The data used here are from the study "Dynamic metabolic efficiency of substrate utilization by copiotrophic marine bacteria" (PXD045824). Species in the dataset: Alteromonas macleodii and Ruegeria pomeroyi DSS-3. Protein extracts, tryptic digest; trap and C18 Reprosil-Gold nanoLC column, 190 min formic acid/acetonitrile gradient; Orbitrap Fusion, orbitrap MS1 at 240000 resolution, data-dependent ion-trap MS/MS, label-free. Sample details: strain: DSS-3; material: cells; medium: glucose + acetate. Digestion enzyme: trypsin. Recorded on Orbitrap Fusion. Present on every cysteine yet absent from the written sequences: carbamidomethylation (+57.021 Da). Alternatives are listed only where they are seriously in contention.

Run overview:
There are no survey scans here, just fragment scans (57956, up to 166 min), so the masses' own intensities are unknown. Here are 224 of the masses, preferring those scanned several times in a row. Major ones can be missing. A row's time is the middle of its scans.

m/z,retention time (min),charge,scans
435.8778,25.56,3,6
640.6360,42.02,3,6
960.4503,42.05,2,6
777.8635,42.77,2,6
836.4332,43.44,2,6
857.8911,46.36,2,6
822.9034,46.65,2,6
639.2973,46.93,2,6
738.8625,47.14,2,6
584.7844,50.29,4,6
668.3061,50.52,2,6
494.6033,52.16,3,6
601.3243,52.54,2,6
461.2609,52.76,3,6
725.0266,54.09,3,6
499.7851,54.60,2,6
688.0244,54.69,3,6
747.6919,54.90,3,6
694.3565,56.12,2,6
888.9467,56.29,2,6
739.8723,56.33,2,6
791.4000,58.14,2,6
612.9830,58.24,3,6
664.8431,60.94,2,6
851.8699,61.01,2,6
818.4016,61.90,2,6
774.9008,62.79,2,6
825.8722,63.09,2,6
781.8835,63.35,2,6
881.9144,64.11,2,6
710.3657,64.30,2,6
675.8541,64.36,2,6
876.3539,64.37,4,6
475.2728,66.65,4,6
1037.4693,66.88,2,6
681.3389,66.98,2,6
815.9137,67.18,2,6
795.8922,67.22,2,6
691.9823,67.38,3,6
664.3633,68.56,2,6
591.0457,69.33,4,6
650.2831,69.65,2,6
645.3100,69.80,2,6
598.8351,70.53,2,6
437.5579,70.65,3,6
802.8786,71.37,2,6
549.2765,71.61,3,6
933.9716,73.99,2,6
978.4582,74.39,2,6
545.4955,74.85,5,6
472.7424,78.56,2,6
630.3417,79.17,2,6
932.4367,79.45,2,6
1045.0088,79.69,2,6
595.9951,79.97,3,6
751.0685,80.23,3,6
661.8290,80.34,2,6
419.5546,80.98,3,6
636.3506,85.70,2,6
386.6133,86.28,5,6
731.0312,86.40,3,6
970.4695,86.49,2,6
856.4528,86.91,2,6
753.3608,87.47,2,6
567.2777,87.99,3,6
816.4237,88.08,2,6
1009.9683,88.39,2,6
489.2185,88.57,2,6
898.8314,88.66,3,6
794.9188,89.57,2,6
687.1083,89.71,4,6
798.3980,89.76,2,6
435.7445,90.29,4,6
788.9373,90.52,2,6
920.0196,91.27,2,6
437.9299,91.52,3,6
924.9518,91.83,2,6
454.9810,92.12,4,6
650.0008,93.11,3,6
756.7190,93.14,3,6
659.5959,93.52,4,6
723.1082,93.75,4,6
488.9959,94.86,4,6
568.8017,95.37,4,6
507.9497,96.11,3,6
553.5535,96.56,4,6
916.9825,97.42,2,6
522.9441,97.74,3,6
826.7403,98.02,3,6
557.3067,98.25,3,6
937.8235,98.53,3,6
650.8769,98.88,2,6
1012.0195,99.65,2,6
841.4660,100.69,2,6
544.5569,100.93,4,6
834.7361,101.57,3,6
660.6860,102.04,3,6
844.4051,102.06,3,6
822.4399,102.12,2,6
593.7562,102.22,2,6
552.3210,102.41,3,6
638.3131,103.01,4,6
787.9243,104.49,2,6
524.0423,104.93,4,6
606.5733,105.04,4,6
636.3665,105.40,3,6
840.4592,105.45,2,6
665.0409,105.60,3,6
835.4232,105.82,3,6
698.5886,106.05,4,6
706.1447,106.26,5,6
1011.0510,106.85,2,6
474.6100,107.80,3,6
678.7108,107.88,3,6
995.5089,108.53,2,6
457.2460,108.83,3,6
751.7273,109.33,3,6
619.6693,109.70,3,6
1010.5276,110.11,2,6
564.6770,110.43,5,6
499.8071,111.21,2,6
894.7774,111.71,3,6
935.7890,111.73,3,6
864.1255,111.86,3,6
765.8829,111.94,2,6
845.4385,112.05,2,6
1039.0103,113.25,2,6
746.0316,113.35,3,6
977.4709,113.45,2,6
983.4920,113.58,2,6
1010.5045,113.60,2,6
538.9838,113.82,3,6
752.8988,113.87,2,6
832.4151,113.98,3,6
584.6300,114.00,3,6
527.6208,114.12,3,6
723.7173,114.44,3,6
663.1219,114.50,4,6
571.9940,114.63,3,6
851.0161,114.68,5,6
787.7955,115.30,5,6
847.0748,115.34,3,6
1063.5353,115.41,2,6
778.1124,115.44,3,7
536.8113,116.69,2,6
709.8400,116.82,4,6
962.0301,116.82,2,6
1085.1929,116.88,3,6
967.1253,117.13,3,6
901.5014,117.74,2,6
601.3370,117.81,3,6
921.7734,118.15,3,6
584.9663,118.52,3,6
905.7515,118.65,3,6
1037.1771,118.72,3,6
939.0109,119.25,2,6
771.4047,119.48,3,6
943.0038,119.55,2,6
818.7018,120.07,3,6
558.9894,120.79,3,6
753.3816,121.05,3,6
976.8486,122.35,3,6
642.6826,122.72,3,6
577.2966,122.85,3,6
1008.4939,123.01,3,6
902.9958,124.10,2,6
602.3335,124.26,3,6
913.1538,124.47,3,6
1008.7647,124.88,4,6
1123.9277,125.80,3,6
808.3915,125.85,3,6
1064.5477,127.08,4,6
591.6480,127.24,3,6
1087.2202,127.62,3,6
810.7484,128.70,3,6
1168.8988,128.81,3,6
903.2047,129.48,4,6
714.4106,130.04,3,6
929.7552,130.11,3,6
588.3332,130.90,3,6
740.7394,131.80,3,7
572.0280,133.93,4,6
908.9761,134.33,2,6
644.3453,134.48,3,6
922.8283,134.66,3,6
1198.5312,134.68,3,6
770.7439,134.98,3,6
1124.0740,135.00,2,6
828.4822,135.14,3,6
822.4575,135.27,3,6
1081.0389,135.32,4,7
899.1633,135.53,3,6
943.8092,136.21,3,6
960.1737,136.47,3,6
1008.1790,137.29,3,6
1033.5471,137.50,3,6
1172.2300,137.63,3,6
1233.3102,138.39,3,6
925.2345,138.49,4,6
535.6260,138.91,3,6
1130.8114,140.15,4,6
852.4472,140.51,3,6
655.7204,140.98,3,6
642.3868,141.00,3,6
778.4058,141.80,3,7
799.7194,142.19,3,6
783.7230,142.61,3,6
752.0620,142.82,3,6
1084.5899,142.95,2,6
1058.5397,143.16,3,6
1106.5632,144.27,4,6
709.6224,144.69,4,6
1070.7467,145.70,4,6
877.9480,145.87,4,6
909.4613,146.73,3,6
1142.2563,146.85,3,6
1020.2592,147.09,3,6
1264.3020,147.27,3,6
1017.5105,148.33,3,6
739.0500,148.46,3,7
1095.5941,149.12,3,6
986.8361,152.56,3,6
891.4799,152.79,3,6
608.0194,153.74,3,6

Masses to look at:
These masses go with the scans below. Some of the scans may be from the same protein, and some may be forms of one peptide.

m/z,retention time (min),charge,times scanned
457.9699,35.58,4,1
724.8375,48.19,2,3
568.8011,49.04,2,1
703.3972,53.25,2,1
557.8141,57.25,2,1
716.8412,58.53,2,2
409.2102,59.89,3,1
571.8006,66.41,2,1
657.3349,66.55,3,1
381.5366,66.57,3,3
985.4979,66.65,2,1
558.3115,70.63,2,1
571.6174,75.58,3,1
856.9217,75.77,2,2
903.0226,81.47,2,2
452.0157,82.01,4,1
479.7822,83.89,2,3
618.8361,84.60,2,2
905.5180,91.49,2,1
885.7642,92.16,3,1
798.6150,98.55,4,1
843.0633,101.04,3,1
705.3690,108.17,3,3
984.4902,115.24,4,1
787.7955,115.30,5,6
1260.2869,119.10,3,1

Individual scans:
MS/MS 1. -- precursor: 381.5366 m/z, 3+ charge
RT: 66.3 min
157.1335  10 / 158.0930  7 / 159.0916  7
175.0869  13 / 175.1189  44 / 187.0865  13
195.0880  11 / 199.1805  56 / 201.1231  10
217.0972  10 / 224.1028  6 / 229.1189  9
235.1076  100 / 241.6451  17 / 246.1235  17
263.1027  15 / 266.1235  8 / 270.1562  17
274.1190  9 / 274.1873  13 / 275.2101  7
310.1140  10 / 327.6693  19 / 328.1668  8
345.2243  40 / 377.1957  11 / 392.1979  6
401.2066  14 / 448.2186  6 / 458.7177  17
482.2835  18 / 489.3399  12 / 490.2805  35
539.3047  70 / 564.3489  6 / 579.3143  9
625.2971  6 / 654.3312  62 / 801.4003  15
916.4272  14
Peaks accounted for: 175.1189 (y1 +R) | 274.1873 (y2 +V) | 345.2243 (y3 +A) | 482.2835 (y4 +H) | 241.6451 (y4^2+) | 539.3047 (y5 +G) | 270.1562 (y5^2+) | 654.3312 (y6 +D) | 327.6693 (y6^2+) | 801.4003 (y7 +F) | 401.2066 (y7^2+) | 916.4272 (y8 +D) | 458.7177 (y8^2+) | 158.0930 (y1-17) | 392.1979 (y7-18^2+) | 199.1805 (a2) | 195.0880 (internal GH) | 201.1231 (internal ID-28) | 229.1189 (internal ID) | 235.1076 (internal DF-28) | 263.1027 (internal DF) | 266.1235 (internal GHA) | 310.1140 (internal DGH)
Match: LIDFDGHAVR [99%]

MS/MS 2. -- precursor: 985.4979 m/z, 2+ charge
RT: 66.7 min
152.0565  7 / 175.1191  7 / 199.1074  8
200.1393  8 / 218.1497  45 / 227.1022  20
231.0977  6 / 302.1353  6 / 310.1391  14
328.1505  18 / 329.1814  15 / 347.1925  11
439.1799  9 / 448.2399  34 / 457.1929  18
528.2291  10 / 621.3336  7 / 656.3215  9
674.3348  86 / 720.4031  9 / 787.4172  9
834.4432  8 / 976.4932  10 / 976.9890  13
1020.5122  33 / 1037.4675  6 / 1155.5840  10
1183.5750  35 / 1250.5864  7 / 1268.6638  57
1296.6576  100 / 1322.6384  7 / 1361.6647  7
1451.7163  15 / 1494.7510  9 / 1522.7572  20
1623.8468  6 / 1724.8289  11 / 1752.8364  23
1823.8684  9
Peaks accounted for: 218.1497 (y2 +AK) | 347.1925 (y3 +E) | 448.2399 (y4 +T) | 674.3348 (y6 +PE) | 787.4172 (y7 +L) | 1250.5864 (y11) | 621.3336 (b5) | 720.4031 (b6 +V) | 834.4432 (b7 +N) | 1020.5122 (b9 +GE) | 1183.5750 (b10 +Y) | 1296.6576 (b11 +L) | 1522.7572 (b13 +PE) | 1752.8364 (b15 +TE) | 1823.8684 (b16 +A) | 200.1393 (y2-18) | 329.1814 (y3-18) | 656.3215 (y6-18) | 1155.5840 (a10) | 1268.6638 (a11) | 1494.7510 (a13) | 976.4932 (precursor-18^2+) | 976.9890 (precursor-17^2+) | 199.1074 (internal PE-28) | 227.1022 (internal PE) | 231.0977 (internal ET) | 302.1353 (internal TEA) | 310.1391 (internal PET-18) | 328.1505 (internal PET) | 457.1929 (internal PETE) | 528.2291 (internal PETEA)
Match: TRTVYVNGEYLPETEAK [99%]

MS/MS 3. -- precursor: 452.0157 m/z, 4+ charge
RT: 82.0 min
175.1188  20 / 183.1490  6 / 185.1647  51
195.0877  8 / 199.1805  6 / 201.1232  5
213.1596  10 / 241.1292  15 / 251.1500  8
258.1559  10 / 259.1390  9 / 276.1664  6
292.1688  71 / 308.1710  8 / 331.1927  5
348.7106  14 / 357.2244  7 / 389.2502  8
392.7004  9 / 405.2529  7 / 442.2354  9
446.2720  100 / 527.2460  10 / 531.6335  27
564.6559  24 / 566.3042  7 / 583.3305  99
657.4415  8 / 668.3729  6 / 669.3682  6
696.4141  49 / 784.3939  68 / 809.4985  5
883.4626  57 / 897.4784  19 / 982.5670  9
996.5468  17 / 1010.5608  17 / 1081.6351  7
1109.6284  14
Peaks accounted for: 175.1188 (y1 +R) | 276.1664 (y2 +T) | 389.2502 (y3 +I) | 446.2720 (y4 +G) | 583.3305 (y5 +H) | 292.1688 (y5^2+) | 696.4141 (y6 +L) | 348.7106 (y6^2+) | 809.4985 (y7 +I) | 405.2529 (y7^2+) | 668.3729 (y12^2+) | 531.6335 (y14^3+ +TR) | 564.6559 (y15^3+ +V) | 213.1596 (b2 +IV) | 996.5468 (b9) | 1109.6284 (b10 +I) | 258.1559 (y2-18) | 259.1390 (y2-17) | 566.3042 (y5-17) | 185.1647 (a2) | 1081.6351 (a10) | 195.0877 (internal HG) | 201.1232 (internal VT) | 251.1500 (internal LH) | 308.1710 (internal LHG) | 357.2244 (internal VTR) | 527.2460 (internal PLSND)
Match: IVTRPLSNDILHGITR [99%]

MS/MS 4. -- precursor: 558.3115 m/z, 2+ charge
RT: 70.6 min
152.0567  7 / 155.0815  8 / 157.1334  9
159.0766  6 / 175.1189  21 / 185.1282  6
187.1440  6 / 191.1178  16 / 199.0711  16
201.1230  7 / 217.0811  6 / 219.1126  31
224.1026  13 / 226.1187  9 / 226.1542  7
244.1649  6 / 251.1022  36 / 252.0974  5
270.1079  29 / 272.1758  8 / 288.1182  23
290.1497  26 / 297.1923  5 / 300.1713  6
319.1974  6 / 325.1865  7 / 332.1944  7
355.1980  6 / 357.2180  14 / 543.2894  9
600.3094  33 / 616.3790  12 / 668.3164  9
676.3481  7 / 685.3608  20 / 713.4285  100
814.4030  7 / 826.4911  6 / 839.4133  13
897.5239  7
Peaks accounted for: 332.1944 (y4) | 543.2894 (y6 +PN) | 600.3094 (y7 +G) | 826.4911 (y9 +LL) | 897.5239 (y10 +A) | 219.1126 (b2 +FA) | 290.1497 (b3 +A) | 191.1178 (a2)
Match: FAALLGPNGAGK [90%]

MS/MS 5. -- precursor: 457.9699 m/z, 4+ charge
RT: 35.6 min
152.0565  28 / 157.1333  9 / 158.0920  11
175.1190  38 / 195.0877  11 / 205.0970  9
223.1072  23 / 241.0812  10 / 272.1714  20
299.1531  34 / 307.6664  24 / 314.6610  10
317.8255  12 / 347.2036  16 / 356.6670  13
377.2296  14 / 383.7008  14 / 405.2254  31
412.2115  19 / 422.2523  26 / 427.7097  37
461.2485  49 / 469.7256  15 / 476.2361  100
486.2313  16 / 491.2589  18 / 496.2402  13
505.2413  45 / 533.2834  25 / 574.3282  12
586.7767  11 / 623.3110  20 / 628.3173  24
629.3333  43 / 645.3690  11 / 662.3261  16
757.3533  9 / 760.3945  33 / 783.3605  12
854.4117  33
Peaks accounted for: 175.1190 (y1 +R) | 491.2589 (y4 +SQT) | 628.3173 (y5 +H) | 314.6610 (y5^2+) | 757.3533 (y6 +E) | 854.4117 (y7 +P) | 427.7097 (y7^2+) | 476.2361 (y8^2+ +P) | 317.8255 (y8^3+) | 405.2254 (b3 +RTF) | 533.2834 (b4 +Q) | 662.3261 (b5 +E) | 158.0920 (y1-17) | 377.2296 (a3)
Match: RTFQETDPPEHSQTR [99%]

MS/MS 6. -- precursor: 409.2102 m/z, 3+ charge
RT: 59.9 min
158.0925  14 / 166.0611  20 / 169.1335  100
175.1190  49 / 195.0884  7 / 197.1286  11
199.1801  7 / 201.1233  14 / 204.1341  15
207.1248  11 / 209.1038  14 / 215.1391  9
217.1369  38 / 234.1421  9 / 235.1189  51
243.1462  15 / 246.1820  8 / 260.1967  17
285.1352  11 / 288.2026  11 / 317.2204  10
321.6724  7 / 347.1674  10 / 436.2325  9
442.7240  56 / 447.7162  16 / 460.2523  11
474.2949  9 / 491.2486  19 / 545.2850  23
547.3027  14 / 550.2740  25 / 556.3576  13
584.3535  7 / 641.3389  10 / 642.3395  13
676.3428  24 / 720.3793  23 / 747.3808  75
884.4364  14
Peaks accounted for: 175.1190 (y1 +R) | 288.2026 (y2 +L) | 547.3027 (y4 +QM) | 676.3428 (y5 +E) | 747.3808 (y6 +A) | 884.4364 (y7 +H) | 442.7240 (y7^2+) | 491.2486 (y8^2+ +P) | 550.2740 (b5) | 158.0925 (y1-17) | 217.1369 (a2) | 207.1248 (internal PH-28) | 209.1038 (internal HA) | 235.1189 (internal PH)
Match: LMPHAEQMLR [99%]

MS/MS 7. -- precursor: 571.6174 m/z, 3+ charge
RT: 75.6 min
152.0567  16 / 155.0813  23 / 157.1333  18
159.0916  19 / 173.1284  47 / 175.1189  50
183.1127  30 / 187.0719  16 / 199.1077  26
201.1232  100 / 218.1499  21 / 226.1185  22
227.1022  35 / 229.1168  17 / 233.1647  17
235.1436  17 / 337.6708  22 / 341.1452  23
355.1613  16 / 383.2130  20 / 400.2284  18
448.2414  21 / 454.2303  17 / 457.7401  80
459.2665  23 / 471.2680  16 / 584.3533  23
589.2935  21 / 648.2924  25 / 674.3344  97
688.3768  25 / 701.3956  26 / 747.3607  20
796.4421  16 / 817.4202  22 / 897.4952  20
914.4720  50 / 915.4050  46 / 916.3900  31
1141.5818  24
Compared with scan 2, this peptide measures about 257.15 Da lighter. Shared peaks include that scan's y2, y4 and y6.
Peaks accounted for: 218.1499 (y2 +AK) | 448.2414 (y4 +TE) | 674.3344 (y6 +PE) | 337.6708 (y6^2+) | 201.1232 (b2 +TV) | 183.1127 (b2-18) | 173.1284 (a2)
Match: TVYVNGEYLPETEAK [90%]

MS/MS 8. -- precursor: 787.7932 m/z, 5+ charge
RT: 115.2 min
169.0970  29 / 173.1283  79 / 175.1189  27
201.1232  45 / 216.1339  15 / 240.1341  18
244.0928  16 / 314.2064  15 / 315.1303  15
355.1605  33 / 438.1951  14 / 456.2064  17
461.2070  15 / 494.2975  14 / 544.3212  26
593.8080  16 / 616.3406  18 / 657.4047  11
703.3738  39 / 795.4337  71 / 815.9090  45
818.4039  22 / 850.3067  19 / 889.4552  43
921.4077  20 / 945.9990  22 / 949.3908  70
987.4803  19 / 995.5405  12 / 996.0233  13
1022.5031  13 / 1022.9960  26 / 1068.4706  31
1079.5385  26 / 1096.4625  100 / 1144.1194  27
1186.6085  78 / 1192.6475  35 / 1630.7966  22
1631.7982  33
Peaks accounted for: 175.1189 (y1 +R) | 616.3406 (y5) | 703.3738 (y6 +S) | 818.4039 (y7 +D) | 1186.6085 (y11) | 593.8080 (y11^2+) | 889.4552 (y16^2+) | 945.9990 (y17^2+ +L) | 995.5405 (y18^2+ +V) | 1144.1194 (y21^2+ +PSL) | 1192.6475 (y22^2+ +P) | 795.4337 (y22^3+) | 949.3908 (b9) | 1096.4625 (b10 +F) | 1022.9960 (b20^2+) | 1079.5385 (b21^2+ +L) | 921.4077 (a9) | 1068.4706 (a10) | 169.0970 (internal PA) | 173.1283 (internal SL-28) | 201.1232 (internal SL) | 216.1339 (internal SK) | 240.1341 (internal PAA) | 355.1605 (internal PAAD) | 456.2064 (internal PAADT) | 494.2975 (internal PPSLV)
Match: GSDGDRDFVFPAADTPPSLVLFTQSKPSLADSPESKR [90%]

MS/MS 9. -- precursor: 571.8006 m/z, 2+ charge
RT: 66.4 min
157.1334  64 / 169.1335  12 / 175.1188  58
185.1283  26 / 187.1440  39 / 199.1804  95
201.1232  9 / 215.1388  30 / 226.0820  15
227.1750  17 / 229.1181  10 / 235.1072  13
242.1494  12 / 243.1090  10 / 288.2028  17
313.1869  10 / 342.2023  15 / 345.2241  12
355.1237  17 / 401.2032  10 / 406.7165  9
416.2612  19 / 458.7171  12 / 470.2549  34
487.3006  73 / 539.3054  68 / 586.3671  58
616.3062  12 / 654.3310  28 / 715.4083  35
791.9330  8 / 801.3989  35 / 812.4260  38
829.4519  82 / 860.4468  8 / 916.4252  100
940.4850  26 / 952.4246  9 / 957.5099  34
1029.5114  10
The same neutral mass as scan 1, in a different charge state and at about the same time. The peaks in common include scan 1's y1, y3, y5, y6, y7, y7^2+, y8 and y8^2+.
Peaks accounted for: 175.1188 (y1 +R) | 345.2241 (y3 +AV) | 539.3054 (y5 +GH) | 654.3310 (y6 +D) | 801.3989 (y7 +F) | 401.2032 (y7^2+) | 916.4252 (y8 +D) | 458.7171 (y8^2+) | 1029.5114 (y9 +I) | 227.1750 (b2 +LI) | 342.2023 (b3 +D) | 199.1804 (a2)
Match: LIDFDGHAVR [99%]
Further peaks fit a co-eluting peptide: ALQNEVAQLR (2+, m/z 571.32): 185.1283 (b2) | 288.2028 (y2) | 313.1869 (b3) | 416.2612 (y3) | 487.3006 (y4) | 586.3671 (y5) | 715.4083 (y6) | 829.4519 (y7) | 957.5099 (y8)

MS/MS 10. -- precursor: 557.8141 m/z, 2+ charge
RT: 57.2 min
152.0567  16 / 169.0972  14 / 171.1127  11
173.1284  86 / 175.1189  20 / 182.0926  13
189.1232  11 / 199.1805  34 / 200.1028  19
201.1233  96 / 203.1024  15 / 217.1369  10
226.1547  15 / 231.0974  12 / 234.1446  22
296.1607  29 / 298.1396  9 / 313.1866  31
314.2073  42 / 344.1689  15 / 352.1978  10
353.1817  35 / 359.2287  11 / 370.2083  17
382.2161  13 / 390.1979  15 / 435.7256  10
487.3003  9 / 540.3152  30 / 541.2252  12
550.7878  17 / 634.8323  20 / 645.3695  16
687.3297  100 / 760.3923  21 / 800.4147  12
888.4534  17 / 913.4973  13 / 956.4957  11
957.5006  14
Peaks accounted for: 175.1189 (y1 +R) | 487.3003 (y5) | 645.3695 (y7 +GT) | 760.3923 (y8 +D) | 888.4534 (y9 +Q) | 435.7256 (y9-18^2+) | 199.1805 (a2)
Match: LLQDGTAGALR [90%]
Further peaks fit a co-eluting peptide: TVLIPAENEK (2+, m/z 557.31): 201.1233 (b2) | 314.2073 (b3) | 390.1979 (y3) | 687.3297 (y6) | 800.4147 (y7) | 913.4973 (y8)

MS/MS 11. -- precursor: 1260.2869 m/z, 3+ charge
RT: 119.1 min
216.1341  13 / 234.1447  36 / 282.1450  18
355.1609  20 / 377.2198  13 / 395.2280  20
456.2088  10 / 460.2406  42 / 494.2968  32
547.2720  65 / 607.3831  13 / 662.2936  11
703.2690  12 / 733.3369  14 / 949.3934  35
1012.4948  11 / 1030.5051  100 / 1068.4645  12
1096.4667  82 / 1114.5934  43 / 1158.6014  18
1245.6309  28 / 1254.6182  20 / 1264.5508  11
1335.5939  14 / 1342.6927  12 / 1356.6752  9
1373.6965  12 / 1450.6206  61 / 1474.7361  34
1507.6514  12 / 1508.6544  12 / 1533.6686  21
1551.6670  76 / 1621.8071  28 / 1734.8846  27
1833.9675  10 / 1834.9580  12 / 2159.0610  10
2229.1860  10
Compared with scan 8, the neutral mass is about 156.09 Da lighter. Recurring here: scan 8's b9 and b10. Moved by the same mass, divided by the ion's charge: that scan's y5 to 460.2406 (y4 here), y6 to 547.2720 (y5 here), y11 to 1030.5051 (y10 here), y22^2+ to 1114.5934 (y21^2+ here).
Peaks accounted for: 234.1447 (y2 +SK) | 460.2406 (y4 +PE) | 547.2720 (y5 +S) | 662.2936 (y6 +D) | 733.3369 (y7 +A) | 1030.5051 (y10 +PSL) | 1158.6014 (y11 +K) | 1245.6309 (y12 +S) | 1373.6965 (y13 +Q) | 1474.7361 (y14 +T) | 1621.8071 (y15 +F) | 1734.8846 (y16 +L) | 1833.9675 (y17 +V) | 1114.5934 (y21^2+) | 703.2690 (b7) | 949.3934 (b9 +FV) | 1096.4667 (b10 +F) | 1264.5508 (b12 +PA) | 1335.5939 (b13 +A) | 1450.6206 (b14 +D) | 1551.6670 (b15 +T) | 216.1341 (y2-18) | 1012.4948 (y10-18) | 1356.6752 (y13-17) | 1533.6686 (b15-18) | 1254.6182 (precursor-17^3+) | 282.1450 (internal PPS) | 355.1609 (internal PAAD) | 395.2280 (internal PPSL) | 456.2088 (internal PAADT) | 494.2968 (internal PPSLV) | 607.3831 (internal PPSLVL) | 1834.9580 (y17 isotope)
Match: GSDGDRDFVFPAADTPPSLVLFTQSKPSLADSPESK [99%]

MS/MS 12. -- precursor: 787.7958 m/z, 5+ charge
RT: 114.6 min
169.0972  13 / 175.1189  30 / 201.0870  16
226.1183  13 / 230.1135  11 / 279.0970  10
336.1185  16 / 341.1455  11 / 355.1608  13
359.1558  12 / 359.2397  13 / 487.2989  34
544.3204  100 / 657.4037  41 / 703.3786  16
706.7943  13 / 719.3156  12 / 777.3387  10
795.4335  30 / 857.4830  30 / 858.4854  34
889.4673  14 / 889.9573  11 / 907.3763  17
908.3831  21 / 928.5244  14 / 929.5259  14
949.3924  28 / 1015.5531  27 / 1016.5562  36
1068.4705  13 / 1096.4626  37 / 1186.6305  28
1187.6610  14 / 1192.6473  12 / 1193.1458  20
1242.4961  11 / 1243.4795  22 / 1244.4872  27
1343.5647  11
Same precursor as scan 8. Shared peaks include that scan's b9, b10, y1, y6, y16^2+, y22^2+ and y22^3+.
Peaks accounted for: 175.1189 (y1 +R) | 703.3786 (y6) | 889.4673 (y16^2+) | 1192.6473 (y22^2+) | 795.4335 (y22^3+) | 949.3924 (b9) | 1096.4626 (b10 +F) | 908.3831 (b18-17^2+) | 1068.4705 (a10) | 355.1608 (internal PAAD) | 359.1558 (internal AADT) | 1193.1458 (y22^2+ isotope)
Match: GSDGDRDFVFPAADTPPSLVLFTQSKPSLADSPESKR [60%]

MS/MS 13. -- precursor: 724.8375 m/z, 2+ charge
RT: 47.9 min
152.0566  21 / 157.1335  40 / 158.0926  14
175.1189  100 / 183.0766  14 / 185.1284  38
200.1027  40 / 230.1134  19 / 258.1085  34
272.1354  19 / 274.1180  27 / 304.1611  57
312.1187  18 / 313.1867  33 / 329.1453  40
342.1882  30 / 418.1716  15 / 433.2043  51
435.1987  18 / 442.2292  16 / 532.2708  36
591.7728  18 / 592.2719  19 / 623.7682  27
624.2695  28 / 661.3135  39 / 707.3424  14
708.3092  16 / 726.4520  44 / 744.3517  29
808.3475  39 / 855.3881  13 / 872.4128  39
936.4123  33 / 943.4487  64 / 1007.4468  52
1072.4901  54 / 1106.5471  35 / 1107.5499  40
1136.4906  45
Peaks accounted for: 175.1189 (y1 +R) | 304.1611 (y2 +E) | 433.2043 (y3 +E) | 532.2708 (y4 +V) | 661.3135 (y5 +E) | 808.3475 (y6 +M(ox)) | 936.4123 (y7 +Q) | 1007.4468 (y8 +A) | 1136.4906 (y9 +E) | 185.1284 (b2 +LA) | 313.1867 (b3 +Q) | 442.2292 (b4 +E) | 158.0926 (y1-17) | 744.3517 (y6-64) | 872.4128 (y7-64) | 943.4487 (y8-64) | 1072.4901 (y9-64) | 623.7682 (y10-18^2+) | 624.2695 (y10-17^2+) | 157.1335 (a2) | 200.1027 (internal AQ) | 230.1134 (internal QE-28) | 258.1085 (internal QE) | 329.1453 (internal AQE)
Match: LAQEAQM(ox)EVEER [99%]

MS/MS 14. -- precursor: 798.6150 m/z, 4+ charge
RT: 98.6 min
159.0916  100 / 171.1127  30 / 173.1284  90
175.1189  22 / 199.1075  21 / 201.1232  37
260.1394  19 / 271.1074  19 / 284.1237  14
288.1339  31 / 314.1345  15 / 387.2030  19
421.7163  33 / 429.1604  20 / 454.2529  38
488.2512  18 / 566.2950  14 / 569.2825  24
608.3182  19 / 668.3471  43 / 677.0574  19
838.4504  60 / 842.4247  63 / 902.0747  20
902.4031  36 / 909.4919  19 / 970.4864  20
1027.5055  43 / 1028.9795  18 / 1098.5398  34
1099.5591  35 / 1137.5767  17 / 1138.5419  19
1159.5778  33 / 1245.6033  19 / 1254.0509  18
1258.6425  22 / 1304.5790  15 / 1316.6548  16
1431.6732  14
Peaks accounted for: 175.1189 (y1 +R) | 608.3182 (y5) | 842.4247 (y7 +PH) | 421.7163 (y7^2+) | 970.4864 (y9 +GA) | 1027.5055 (y10 +G) | 1098.5398 (y11 +A) | 1245.6033 (y12 +F) | 1316.6548 (y13 +A) | 1431.6732 (y14 +D) | 1138.5419 (y22^2+) | 902.0747 (y26^3+) | 201.1232 (b2 +TV) | 387.2030 (b3 +W) | 488.2512 (b4 +T) | 668.3471 (b6-18) | 173.1284 (a2) | 171.1127 (internal TP-28) | 199.1075 (internal TP) | 260.1394 (internal WT-28) | 288.1339 (internal WT) | 314.1345 (internal PTD) | 429.1604 (internal PTDD) | 159.0916 (imm W) | 902.4031 (y26^3+ isotope)
Match: TVWTPTDDGYADLTSHDAFAGGAPHNTFAR [90%]
Further peaks fit a co-eluting peptide: VDEGFGRLDGLVNNAGIVDHAAR (3+, m/z 799.08): 454.2529 (y4) | 569.2825 (y5) | 838.4504 (y8) | 909.4919 (y9) | 1137.5767 (y11) | 1159.5778 (b11) | 1258.6425 (b12)

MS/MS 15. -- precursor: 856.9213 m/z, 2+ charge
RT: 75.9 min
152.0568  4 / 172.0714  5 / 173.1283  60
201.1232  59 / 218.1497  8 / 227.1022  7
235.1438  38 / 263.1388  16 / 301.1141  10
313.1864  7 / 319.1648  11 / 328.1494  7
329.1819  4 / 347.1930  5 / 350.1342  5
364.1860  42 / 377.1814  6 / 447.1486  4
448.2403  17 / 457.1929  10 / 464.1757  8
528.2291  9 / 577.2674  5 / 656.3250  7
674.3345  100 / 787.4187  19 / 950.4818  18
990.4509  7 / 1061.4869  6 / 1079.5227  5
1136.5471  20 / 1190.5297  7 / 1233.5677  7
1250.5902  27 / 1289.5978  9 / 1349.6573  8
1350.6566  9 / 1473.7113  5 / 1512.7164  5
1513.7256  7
The same neutral mass as scan 7, in a different charge state and at about the same time. Shared peaks include that scan's b2, y2, y4 and y6.
Peaks accounted for: 218.1497 (y2 +AK) | 347.1930 (y3 +E) | 448.2403 (y4 +T) | 674.3345 (y6 +PE) | 787.4187 (y7 +L) | 950.4818 (y8 +Y) | 1079.5227 (y9 +E) | 1250.5902 (y11 +NG) | 1349.6573 (y12 +V) | 1512.7164 (y13 +Y) | 201.1232 (b2 +TV) | 364.1860 (b3 +Y) | 329.1819 (y3-18) | 656.3250 (y6-18) | 1233.5677 (y11-17) | 173.1283 (a2) | 172.0714 (internal NG) | 227.1022 (internal PE) | 235.1438 (internal VY-28) | 263.1388 (internal VY) | 301.1141 (internal NGE) | 328.1494 (internal PET) | 350.1342 (internal GEY) | 377.1814 (internal YVN) | 457.1929 (internal PETE) | 464.1757 (internal NGEY) | 528.2291 (internal PETEA) | 1350.6566 (y12 isotope) | 1513.7256 (y13 isotope)
Match: TVYVNGEYLPETEAK [99%]

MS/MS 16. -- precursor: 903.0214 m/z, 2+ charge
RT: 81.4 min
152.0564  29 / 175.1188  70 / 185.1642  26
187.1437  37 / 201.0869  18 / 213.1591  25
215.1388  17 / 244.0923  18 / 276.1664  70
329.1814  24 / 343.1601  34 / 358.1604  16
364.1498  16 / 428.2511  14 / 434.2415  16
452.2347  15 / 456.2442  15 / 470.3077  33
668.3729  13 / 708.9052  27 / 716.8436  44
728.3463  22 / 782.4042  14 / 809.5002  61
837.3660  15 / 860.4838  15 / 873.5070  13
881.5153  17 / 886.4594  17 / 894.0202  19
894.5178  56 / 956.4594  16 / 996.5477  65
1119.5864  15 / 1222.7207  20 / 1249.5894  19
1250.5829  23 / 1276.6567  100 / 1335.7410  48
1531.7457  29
Same neutral mass as scan 3, in a different charge state. The peaks in common include that scan's b2, b9, y1, y2, y7 and y12^2+.
Peaks accounted for: 175.1188 (y1 +R) | 276.1664 (y2 +T) | 809.5002 (y7) | 1335.7410 (y12) | 668.3729 (y12^2+) | 213.1591 (b2 +IV) | 470.3077 (b4 +TR) | 881.5153 (b8) | 996.5477 (b9 +D) | 1222.7207 (b11 +IL) | 708.9052 (b13^2+ +HG) | 185.1642 (a2) | 894.0202 (precursor-18^2+) | 894.5178 (precursor-17^2+) | 187.1437 (internal IT-28) | 215.1388 (internal IT) | 343.1601 (internal NDI) | 456.2442 (internal NDIL)
Match: IVTRPLSNDILHGITR [99%]

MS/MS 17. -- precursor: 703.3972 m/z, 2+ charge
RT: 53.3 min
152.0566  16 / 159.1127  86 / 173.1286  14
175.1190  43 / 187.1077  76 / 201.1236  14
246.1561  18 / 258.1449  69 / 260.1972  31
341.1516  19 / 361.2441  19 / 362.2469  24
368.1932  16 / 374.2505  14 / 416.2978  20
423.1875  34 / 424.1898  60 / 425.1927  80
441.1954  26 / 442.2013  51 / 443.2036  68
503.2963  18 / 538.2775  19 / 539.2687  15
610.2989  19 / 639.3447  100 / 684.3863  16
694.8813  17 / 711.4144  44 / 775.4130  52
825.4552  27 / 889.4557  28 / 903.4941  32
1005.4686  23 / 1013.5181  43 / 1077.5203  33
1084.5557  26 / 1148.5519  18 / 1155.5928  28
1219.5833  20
Peaks accounted for: 374.2505 (y3 +ARK) | 503.2963 (y4 +E) | 903.4941 (b7) | 694.8813 (precursor-17^2+)
Match: LREIYLDEARK [30%]; LREIYIDEARK [30%]
Leucine and isoleucine cannot be told apart here.
Further peaks fit a co-eluting peptide: SVAAGMNPM(ox)DLKR (2+, m/z 703.35): 175.1190 (y1) | 187.1077 (b2) | 258.1449 (b3) | 416.2978 (y3) | 775.4130 (y6) | 889.4557 (y7) | 1077.5203 (y9) | 1148.5519 (y10)

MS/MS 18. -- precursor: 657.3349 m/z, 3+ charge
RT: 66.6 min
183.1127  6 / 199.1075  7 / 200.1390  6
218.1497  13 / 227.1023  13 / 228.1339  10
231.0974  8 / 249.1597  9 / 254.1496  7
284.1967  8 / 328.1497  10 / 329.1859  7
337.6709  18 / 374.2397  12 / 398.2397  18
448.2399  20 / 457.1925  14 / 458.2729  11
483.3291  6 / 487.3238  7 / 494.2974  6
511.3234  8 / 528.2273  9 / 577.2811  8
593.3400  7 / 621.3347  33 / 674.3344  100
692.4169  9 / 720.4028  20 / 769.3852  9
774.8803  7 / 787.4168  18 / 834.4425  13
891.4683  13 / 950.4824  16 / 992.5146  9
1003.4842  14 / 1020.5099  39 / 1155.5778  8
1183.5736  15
Same neutral mass as scan 2, in a different charge state and at about the same time. Shared peaks include scan 2's b6, b7, b9, b10, y2, y4, y6 and y7.
Peaks accounted for: 218.1497 (y2 +AK) | 448.2399 (y4 +TE) | 577.2811 (y5 +E) | 674.3344 (y6 +P) | 337.6709 (y6^2+) | 787.4168 (y7 +L) | 950.4824 (y8 +Y) | 458.2729 (b4) | 621.3347 (b5 +Y) | 720.4028 (b6 +V) | 834.4425 (b7 +N) | 891.4683 (b8 +G) | 1020.5099 (b9 +E) | 1183.5736 (b10 +Y) | 200.1390 (y2-18) | 1003.4842 (b9-17) | 593.3400 (a5) | 992.5146 (a9) | 1155.5778 (a10) | 199.1075 (internal PE-28) | 227.1023 (internal PE) | 231.0974 (internal ET) | 328.1497 (internal PET) | 457.1925 (internal PETE) | 528.2273 (internal PETEA)
Match: TRTVYVNGEYLPETEAK [99%]

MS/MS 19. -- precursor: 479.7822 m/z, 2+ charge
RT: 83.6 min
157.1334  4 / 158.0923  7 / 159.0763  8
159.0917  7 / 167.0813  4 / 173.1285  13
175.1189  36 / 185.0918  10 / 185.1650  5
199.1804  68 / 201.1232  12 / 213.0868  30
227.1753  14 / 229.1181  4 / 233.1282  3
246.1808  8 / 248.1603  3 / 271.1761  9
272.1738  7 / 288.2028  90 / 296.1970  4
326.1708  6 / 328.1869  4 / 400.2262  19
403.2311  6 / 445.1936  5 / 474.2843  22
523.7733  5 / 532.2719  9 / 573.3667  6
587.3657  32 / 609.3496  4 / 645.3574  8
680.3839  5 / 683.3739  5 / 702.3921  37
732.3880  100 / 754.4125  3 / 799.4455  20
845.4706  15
Peaks accounted for: 175.1189 (y1 +R) | 288.2028 (y2 +I) | 403.2311 (y3 +D) | 532.2719 (y4 +E) | 645.3574 (y5 +I) | 732.3880 (y6 +S) | 845.4706 (y7 +I) | 227.1753 (b2 +II) | 158.0923 (y1-17) | 271.1761 (y2-17) | 296.1970 (b3-18) | 199.1804 (a2) | 173.1285 (internal IS-28) | 201.1232 (internal IS) | 229.1181 (internal DI) | 445.1936 (internal SIED)
Match: IISIEDIR [99%]

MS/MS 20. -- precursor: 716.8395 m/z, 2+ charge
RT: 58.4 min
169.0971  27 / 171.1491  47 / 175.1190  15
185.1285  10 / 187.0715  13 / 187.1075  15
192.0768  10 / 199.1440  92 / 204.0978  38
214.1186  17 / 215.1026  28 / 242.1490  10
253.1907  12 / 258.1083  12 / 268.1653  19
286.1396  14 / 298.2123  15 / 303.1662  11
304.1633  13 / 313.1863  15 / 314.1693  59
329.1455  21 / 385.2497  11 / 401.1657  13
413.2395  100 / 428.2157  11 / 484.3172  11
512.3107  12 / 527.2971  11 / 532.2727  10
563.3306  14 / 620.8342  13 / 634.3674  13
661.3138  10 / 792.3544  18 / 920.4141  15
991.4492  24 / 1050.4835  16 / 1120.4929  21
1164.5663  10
Against scan 13, this peptide measures about 16.00 Da lighter. Recurring here: scan 13's b2, b3, y1, y2, y4 and y5. Shifted by that mass: that scan's y6 to 792.3544, y7 to 920.4141, y8 to 991.4492, y9 to 1120.4929.
Peaks accounted for: 175.1190 (y1 +R) | 304.1633 (y2 +E) | 532.2727 (y4 +VE) | 661.3138 (y5 +E) | 792.3544 (y6 +M) | 920.4141 (y7 +Q) | 991.4492 (y8 +A) | 1120.4929 (y9 +E) | 185.1285 (b2 +LA) | 313.1863 (b3 +Q)
Match: LAQEAQMEVEER [99%]

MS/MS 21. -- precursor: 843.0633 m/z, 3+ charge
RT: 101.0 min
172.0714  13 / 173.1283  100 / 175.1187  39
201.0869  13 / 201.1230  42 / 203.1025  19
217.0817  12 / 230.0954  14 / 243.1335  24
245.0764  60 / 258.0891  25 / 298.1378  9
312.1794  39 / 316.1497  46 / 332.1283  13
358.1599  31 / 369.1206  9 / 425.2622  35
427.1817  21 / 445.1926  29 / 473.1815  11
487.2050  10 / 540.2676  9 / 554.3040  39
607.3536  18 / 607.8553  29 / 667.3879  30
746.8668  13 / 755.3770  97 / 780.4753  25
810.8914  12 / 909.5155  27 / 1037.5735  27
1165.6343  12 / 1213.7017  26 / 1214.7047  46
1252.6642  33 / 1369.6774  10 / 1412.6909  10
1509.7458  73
Peaks accounted for: 175.1187 (y1 +R) | 312.1794 (y2 +H) | 425.2622 (y3 +I) | 554.3040 (y4 +E) | 667.3879 (y5 +L) | 780.4753 (y6 +L) | 909.5155 (y7 +E) | 1037.5735 (y8 +Q) | 1165.6343 (y9 +Q) | 1252.6642 (y10 +S) | 1412.6909 (y11 +C) | 1509.7458 (y12 +P) | 755.3770 (y12^2+) | 201.1230 (b2 +SL) | 316.1497 (b3 +D) | 445.1926 (b4 +E) | 746.8668 (y12-17^2+) | 810.8914 (y13-18^2+) | 298.1378 (b3-18) | 427.1817 (b4-18) | 540.2676 (b5-18) | 173.1283 (a2) | 201.0869 (internal AE) | 217.0817 (internal DE-28) | 230.0954 (internal PC-28) | 243.1335 (internal EL) | 245.0764 (internal DE) | 258.0891 (internal PC) | 332.1283 (internal EMA) | 358.1599 (internal LDE) | 473.1815 (internal PCSQ) | 487.2050 (internal DELE)
Match: SLDELEMAEPCSQQELLEIHR [99%]

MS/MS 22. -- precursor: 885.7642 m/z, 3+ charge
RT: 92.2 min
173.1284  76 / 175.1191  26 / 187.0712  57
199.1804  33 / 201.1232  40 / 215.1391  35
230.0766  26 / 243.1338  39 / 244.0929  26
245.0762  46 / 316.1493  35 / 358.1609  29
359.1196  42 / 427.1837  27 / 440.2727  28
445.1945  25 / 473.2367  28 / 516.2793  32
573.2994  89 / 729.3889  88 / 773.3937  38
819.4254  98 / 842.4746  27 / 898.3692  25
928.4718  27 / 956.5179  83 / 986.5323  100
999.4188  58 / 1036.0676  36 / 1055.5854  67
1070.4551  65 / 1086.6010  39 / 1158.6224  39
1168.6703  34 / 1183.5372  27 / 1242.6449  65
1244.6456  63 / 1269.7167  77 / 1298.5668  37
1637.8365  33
Compared with scan 21, this peptide measures about 128.10 Da heavier. The peaks in common include scan 21's b2, b3 and b4. Shifted by that mass, divided by the ion's charge: that scan's y2 to 440.2727 (y3 here), y12 to 1637.8365 (y13 here), y12^2+ to 819.4254 (y13^2+ here).
Peaks accounted for: 440.2727 (y3 +HRK) | 1637.8365 (y13) | 819.4254 (y13^2+) | 201.1232 (b2 +SL) | 316.1493 (b3 +D) | 445.1945 (b4 +E) | 427.1837 (b4-18) | 173.1284 (a2)
Match: SLDELEMAEPCSQQELLEIHRK [60%]

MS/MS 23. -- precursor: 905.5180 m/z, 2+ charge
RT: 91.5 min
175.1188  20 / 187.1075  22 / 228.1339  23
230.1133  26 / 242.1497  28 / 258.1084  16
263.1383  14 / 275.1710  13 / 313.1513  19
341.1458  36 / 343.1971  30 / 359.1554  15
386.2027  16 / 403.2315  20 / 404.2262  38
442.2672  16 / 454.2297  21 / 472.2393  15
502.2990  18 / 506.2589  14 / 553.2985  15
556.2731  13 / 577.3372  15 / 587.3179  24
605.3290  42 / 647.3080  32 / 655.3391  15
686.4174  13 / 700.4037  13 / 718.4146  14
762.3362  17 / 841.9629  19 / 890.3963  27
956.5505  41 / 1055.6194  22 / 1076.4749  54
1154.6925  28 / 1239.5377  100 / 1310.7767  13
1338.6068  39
Peaks accounted for: 275.1710 (y3 +AGK) | 403.2315 (y4 +Q) | 502.2990 (y5 +V) | 686.4174 (y7 +AL) | 956.5505 (y11) | 1055.6194 (y12 +V) | 1154.6925 (y13 +V) | 1310.7767 (y15 +GV) | 242.1497 (b3 +AAV) | 556.2731 (b6 +QEG) | 655.3391 (b7 +V) | 187.1075 (y2-17) | 386.2027 (y4-17) | 228.1339 (internal GVA)
Match: AAVQEGVVVGGGVALVQAGK at M+1 [90%]
Further peaks fit a co-eluting peptide: ETGALVYWQDAGDSAAR (2+, m/z 905.42): 175.1188 (y1) | 359.1554 (b4) | 404.2262 (y4) | 472.2393 (b5) | 647.3080 (y7) | 762.3362 (y8) | 890.3963 (y9) | 1076.4749 (y10) | 1239.5377 (y11) | 1338.6068 (y12)

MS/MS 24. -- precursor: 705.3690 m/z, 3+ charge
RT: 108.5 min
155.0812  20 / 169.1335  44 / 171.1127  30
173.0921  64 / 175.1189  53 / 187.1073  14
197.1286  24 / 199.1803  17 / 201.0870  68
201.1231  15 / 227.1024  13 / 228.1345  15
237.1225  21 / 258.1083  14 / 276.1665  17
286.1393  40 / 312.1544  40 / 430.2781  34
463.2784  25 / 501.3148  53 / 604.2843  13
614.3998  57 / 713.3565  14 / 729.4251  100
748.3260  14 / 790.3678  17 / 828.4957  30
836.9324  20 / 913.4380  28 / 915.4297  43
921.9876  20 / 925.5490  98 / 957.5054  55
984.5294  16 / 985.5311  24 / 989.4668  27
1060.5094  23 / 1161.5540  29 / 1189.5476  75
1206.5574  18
Peaks accounted for: 175.1189 (y1 +R) | 430.2781 (y4 +ALA) | 501.3148 (y5 +A) | 614.3998 (y6 +L) | 729.4251 (y7 +D) | 828.4957 (y8 +V) | 925.5490 (y9 +P) | 463.2784 (y9^2+) | 836.9324 (y15^2+) | 921.9876 (y17^2+ +GL) | 957.5054 (y18^2+ +A) | 201.0870 (b2 +AE) | 913.4380 (b9) | 1060.5094 (b10 +F) | 1189.5476 (b11 +E) | 173.0921 (a2) | 1161.5540 (a11) | 169.1335 (internal PV-28) | 171.1127 (internal GL) | 197.1286 (internal PV) | 227.1024 (internal EP) | 228.1345 (internal GLG) | 258.1083 (internal EAG) | 312.1544 (internal PVD)
Match: AEAGLGREEFEPVDLAALAR [99%]

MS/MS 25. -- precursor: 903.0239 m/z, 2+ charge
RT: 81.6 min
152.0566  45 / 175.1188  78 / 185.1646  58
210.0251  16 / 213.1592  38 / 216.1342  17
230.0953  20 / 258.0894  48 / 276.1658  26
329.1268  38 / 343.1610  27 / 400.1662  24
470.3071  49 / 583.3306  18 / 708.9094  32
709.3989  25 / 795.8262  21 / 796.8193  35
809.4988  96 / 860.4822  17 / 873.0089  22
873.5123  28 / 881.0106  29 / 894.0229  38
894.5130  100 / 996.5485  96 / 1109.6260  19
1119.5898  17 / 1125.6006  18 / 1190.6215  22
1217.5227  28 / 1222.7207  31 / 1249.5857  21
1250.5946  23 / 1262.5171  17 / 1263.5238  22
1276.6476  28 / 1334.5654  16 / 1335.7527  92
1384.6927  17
Same neutral mass as scan 3, in a different charge state and at about the same time. Recurring here: scan 3's b2, b9, b10, y1, y2, y5 and y7.
Peaks accounted for: 175.1188 (y1 +R) | 276.1658 (y2 +T) | 583.3306 (y5 +HGI) | 809.4988 (y7 +IL) | 1125.6006 (y10 +SND) | 1335.7527 (y12 +PL) | 213.1592 (b2 +IV) | 470.3071 (b4 +TR) | 996.5485 (b9) | 1109.6260 (b10 +I) | 1222.7207 (b11 +L) | 708.9094 (b13^2+ +HG) | 185.1646 (a2) | 894.0229 (precursor-18^2+) | 894.5130 (precursor-17^2+) | 343.1610 (internal NDI)
Match: IVTRPLSNDILHGITR [99%]

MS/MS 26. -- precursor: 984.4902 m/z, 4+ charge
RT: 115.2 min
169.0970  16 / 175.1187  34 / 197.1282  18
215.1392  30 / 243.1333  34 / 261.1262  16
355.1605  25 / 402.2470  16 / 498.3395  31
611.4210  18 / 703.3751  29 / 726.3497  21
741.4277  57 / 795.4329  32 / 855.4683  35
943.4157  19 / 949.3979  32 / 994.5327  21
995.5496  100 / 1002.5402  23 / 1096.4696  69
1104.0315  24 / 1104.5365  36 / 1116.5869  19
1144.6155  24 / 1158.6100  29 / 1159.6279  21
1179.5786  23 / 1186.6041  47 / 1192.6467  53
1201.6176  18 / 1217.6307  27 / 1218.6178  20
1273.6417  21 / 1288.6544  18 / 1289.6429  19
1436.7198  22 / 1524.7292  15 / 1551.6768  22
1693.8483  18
Same neutral mass as scan 8, at another charge and at about the same time. The peaks in common include that scan's b9, b10, y1, y6, y11, y18^2+, y22^2+ and y22^3+.
Peaks accounted for: 175.1187 (y1 +R) | 703.3751 (y6) | 1002.5402 (y9 +LAD) | 1186.6041 (y11 +PS) | 995.5496 (y18^2+) | 1192.6467 (y22^2+) | 795.4329 (y22^3+) | 1116.5869 (y31^3+) | 949.3979 (b9) | 1096.4696 (b10 +F) | 1551.6768 (b15) | 169.0970 (internal PA) | 355.1605 (internal PAAD)
Match: GSDGDRDFVFPAADTPPSLVLFTQSKPSLADSPESKR [90%]

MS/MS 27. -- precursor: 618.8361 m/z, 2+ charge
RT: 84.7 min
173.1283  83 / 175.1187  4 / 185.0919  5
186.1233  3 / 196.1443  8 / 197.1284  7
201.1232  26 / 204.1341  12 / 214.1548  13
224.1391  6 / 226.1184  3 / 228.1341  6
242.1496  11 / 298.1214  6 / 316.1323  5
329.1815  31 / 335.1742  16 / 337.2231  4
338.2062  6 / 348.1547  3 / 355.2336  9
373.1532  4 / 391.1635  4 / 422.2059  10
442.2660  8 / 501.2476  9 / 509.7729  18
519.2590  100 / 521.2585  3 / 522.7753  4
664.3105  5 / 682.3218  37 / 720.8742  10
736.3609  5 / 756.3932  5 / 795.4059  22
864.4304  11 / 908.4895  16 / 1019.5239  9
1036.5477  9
Peaks accounted for: 204.1341 (y2 +GK) | 335.1742 (y3 +M) | 422.2059 (y4 +S) | 519.2590 (y5 +P) | 682.3218 (y6 +Y) | 795.4059 (y7 +L) | 908.4895 (y8 +L) | 1036.5477 (y9 +Q) | 201.1232 (b2 +TV) | 329.1815 (b3 +Q) | 442.2660 (b4 +L) | 186.1233 (y2-18) | 501.2476 (y5-18) | 664.3105 (y6-18) | 1019.5239 (y9-17) | 509.7729 (y9-18^2+) | 173.1283 (a2) | 185.0919 (internal PS) | 214.1548 (internal QL-28) | 228.1341 (internal VQ) | 242.1496 (internal QL) | 298.1214 (internal PSM-18) | 316.1323 (internal PSM) | 348.1547 (internal YPS) | 355.2336 (internal QLL) | 373.1532 (internal PSMG)
Match: TVQLLYPSMGK [99%]

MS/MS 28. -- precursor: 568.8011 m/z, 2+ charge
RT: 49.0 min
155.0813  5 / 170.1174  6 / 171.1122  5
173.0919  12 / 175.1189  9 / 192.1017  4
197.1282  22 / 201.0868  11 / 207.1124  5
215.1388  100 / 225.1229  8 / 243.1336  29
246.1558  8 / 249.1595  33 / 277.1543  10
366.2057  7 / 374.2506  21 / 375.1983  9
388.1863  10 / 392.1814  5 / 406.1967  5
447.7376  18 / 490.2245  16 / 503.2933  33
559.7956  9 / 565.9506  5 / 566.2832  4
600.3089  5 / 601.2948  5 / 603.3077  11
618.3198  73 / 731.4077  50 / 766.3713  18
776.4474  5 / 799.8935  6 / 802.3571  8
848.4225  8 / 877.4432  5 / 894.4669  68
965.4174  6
Peaks accounted for: 374.2506 (y3 +ARK) | 503.2933 (y4 +E) | 618.3198 (y5 +D) | 731.4077 (y6 +L) | 366.2057 (y6^2+) | 894.4669 (y7 +Y) | 447.7376 (y7^2+) | 243.1336 (b2 +EI) | 406.1967 (b3 +Y) | 600.3089 (y5-18) | 601.2948 (y5-17) | 877.4432 (y7-17) | 225.1229 (b2-18) | 388.1863 (b3-18) | 215.1388 (a2) | 559.7956 (precursor-18^2+) | 173.0919 (internal EA-28) | 201.0868 (internal EA) | 249.1595 (internal IY-28) | 277.1543 (internal IY) | 392.1814 (internal YLD)
Match: EIYLDEARK [50%]; EIYIDEARK [50%]
Leucine and isoleucine cannot be told apart here.

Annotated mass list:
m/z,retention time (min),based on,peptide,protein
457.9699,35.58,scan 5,RTFQETDPPEHSQTR,Cytochrome P450 family protein (Q5LVD8)
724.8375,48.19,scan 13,LAQEAQM(ox)EVEER,Probable branched-chain-amino-acid aminotransferase (Q5LMF9)
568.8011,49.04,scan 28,EIYLDEARK (I or L uncertain),Probable branched-chain-amino-acid aminotransferase (Q5LMF9)
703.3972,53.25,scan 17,LREIYLDEARK (only a guess),"Probable branched-chain-amino-acid aminotransferase (Q5LMF9), if the peptide is right"
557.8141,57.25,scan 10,LLQDGTAGALR,"Efflux ABC transporter, ATP-binding protein (Q5LTA3)"
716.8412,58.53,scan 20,LAQEAQMEVEER,Probable branched-chain-amino-acid aminotransferase (Q5LMF9)
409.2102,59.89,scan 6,LMPHAEQMLR,"Transcriptional regulator, LysR family (Q5LVR1)"
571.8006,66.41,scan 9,LIDFDGHAVR,Probable branched-chain-amino-acid aminotransferase (Q5LMF9)
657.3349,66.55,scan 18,TRTVYVNGEYLPETEAK,Probable branched-chain-amino-acid aminotransferase (Q5LMF9)
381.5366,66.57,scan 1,LIDFDGHAVR,Probable branched-chain-amino-acid aminotransferase (Q5LMF9)
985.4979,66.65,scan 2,TRTVYVNGEYLPETEAK,Probable branched-chain-amino-acid aminotransferase (Q5LMF9)
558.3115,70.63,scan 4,FAALLGPNGAGK,"Efflux ABC transporter, ATP-binding protein (Q5LTA3)"
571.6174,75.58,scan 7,TVYVNGEYLPETEAK,Probable branched-chain-amino-acid aminotransferase (Q5LMF9)
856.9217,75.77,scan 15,TVYVNGEYLPETEAK,Probable branched-chain-amino-acid aminotransferase (Q5LMF9)
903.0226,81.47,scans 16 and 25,IVTRPLSNDILHGITR,Probable branched-chain-amino-acid aminotransferase (Q5LMF9)
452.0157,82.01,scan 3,IVTRPLSNDILHGITR,Probable branched-chain-amino-acid aminotransferase (Q5LMF9)
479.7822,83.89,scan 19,IISIEDIR,Probable branched-chain-amino-acid aminotransferase (Q5LMF9)
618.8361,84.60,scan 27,TVQLLYPSMGK,Probable branched-chain-amino-acid aminotransferase (Q5LMF9)
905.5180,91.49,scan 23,AAVQEGVVVGGGVALVQAGK at M+1,groEL
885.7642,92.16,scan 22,SLDELEMAEPCSQQELLEIHRK (uncertain),"Probable branched-chain-amino-acid aminotransferase (Q5LMF9), if the peptide is right"
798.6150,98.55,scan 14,TVWTPTDDGYADLTSHDAFAGGAPHNTFAR,Cytochrome P450 family protein (Q5LVD8)
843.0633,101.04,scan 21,SLDELEMAEPCSQQELLEIHR,Probable branched-chain-amino-acid aminotransferase (Q5LMF9)
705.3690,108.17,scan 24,AEAGLGREEFEPVDLAALAR,histidine kinase (Q5LSZ1)
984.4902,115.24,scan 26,GSDGDRDFVFPAADTPPSLVLFTQSKPSLADSPESKR,Probable branched-chain-amino-acid aminotransferase (Q5LMF9)
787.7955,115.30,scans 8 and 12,GSDGDRDFVFPAADTPPSLVLFTQSKPSLADSPESKR,Probable branched-chain-amino-acid aminotransferase (Q5LMF9)
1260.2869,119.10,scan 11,GSDGDRDFVFPAADTPPSLVLFTQSKPSLADSPESK,Probable branched-chain-amino-acid aminotransferase (Q5LMF9)

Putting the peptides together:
- Scans 1, 2, 3, 7, 8, 9, 11, 13, 15, 16, 18, 19, 20, 21, 25, 26, 27 and 28: 11 peptides of Probable branched-chain-amino-acid aminotransferase (SPO3604, Q5LMF9). These scans cover residues 2-18, 43-52, 56-76, 96-132, 136-143, 151-161, 196-211, 217-228 and 275-283 of its 286 residues. Scans 12, 17 and 22 may belong here too.
- Scans 4 and 10: 2 peptides of Efflux ABC transporter, ATP-binding protein (SPO1511, Q5LTA3). These scans cover residues 31-42 and 212-222 of its 243 residues.
- Scans 5 and 14: 2 peptides of Cytochrome P450 family protein (SPO0764, Q5LVD8). These scans cover residues 2-31 and 88-102 of its 419 residues.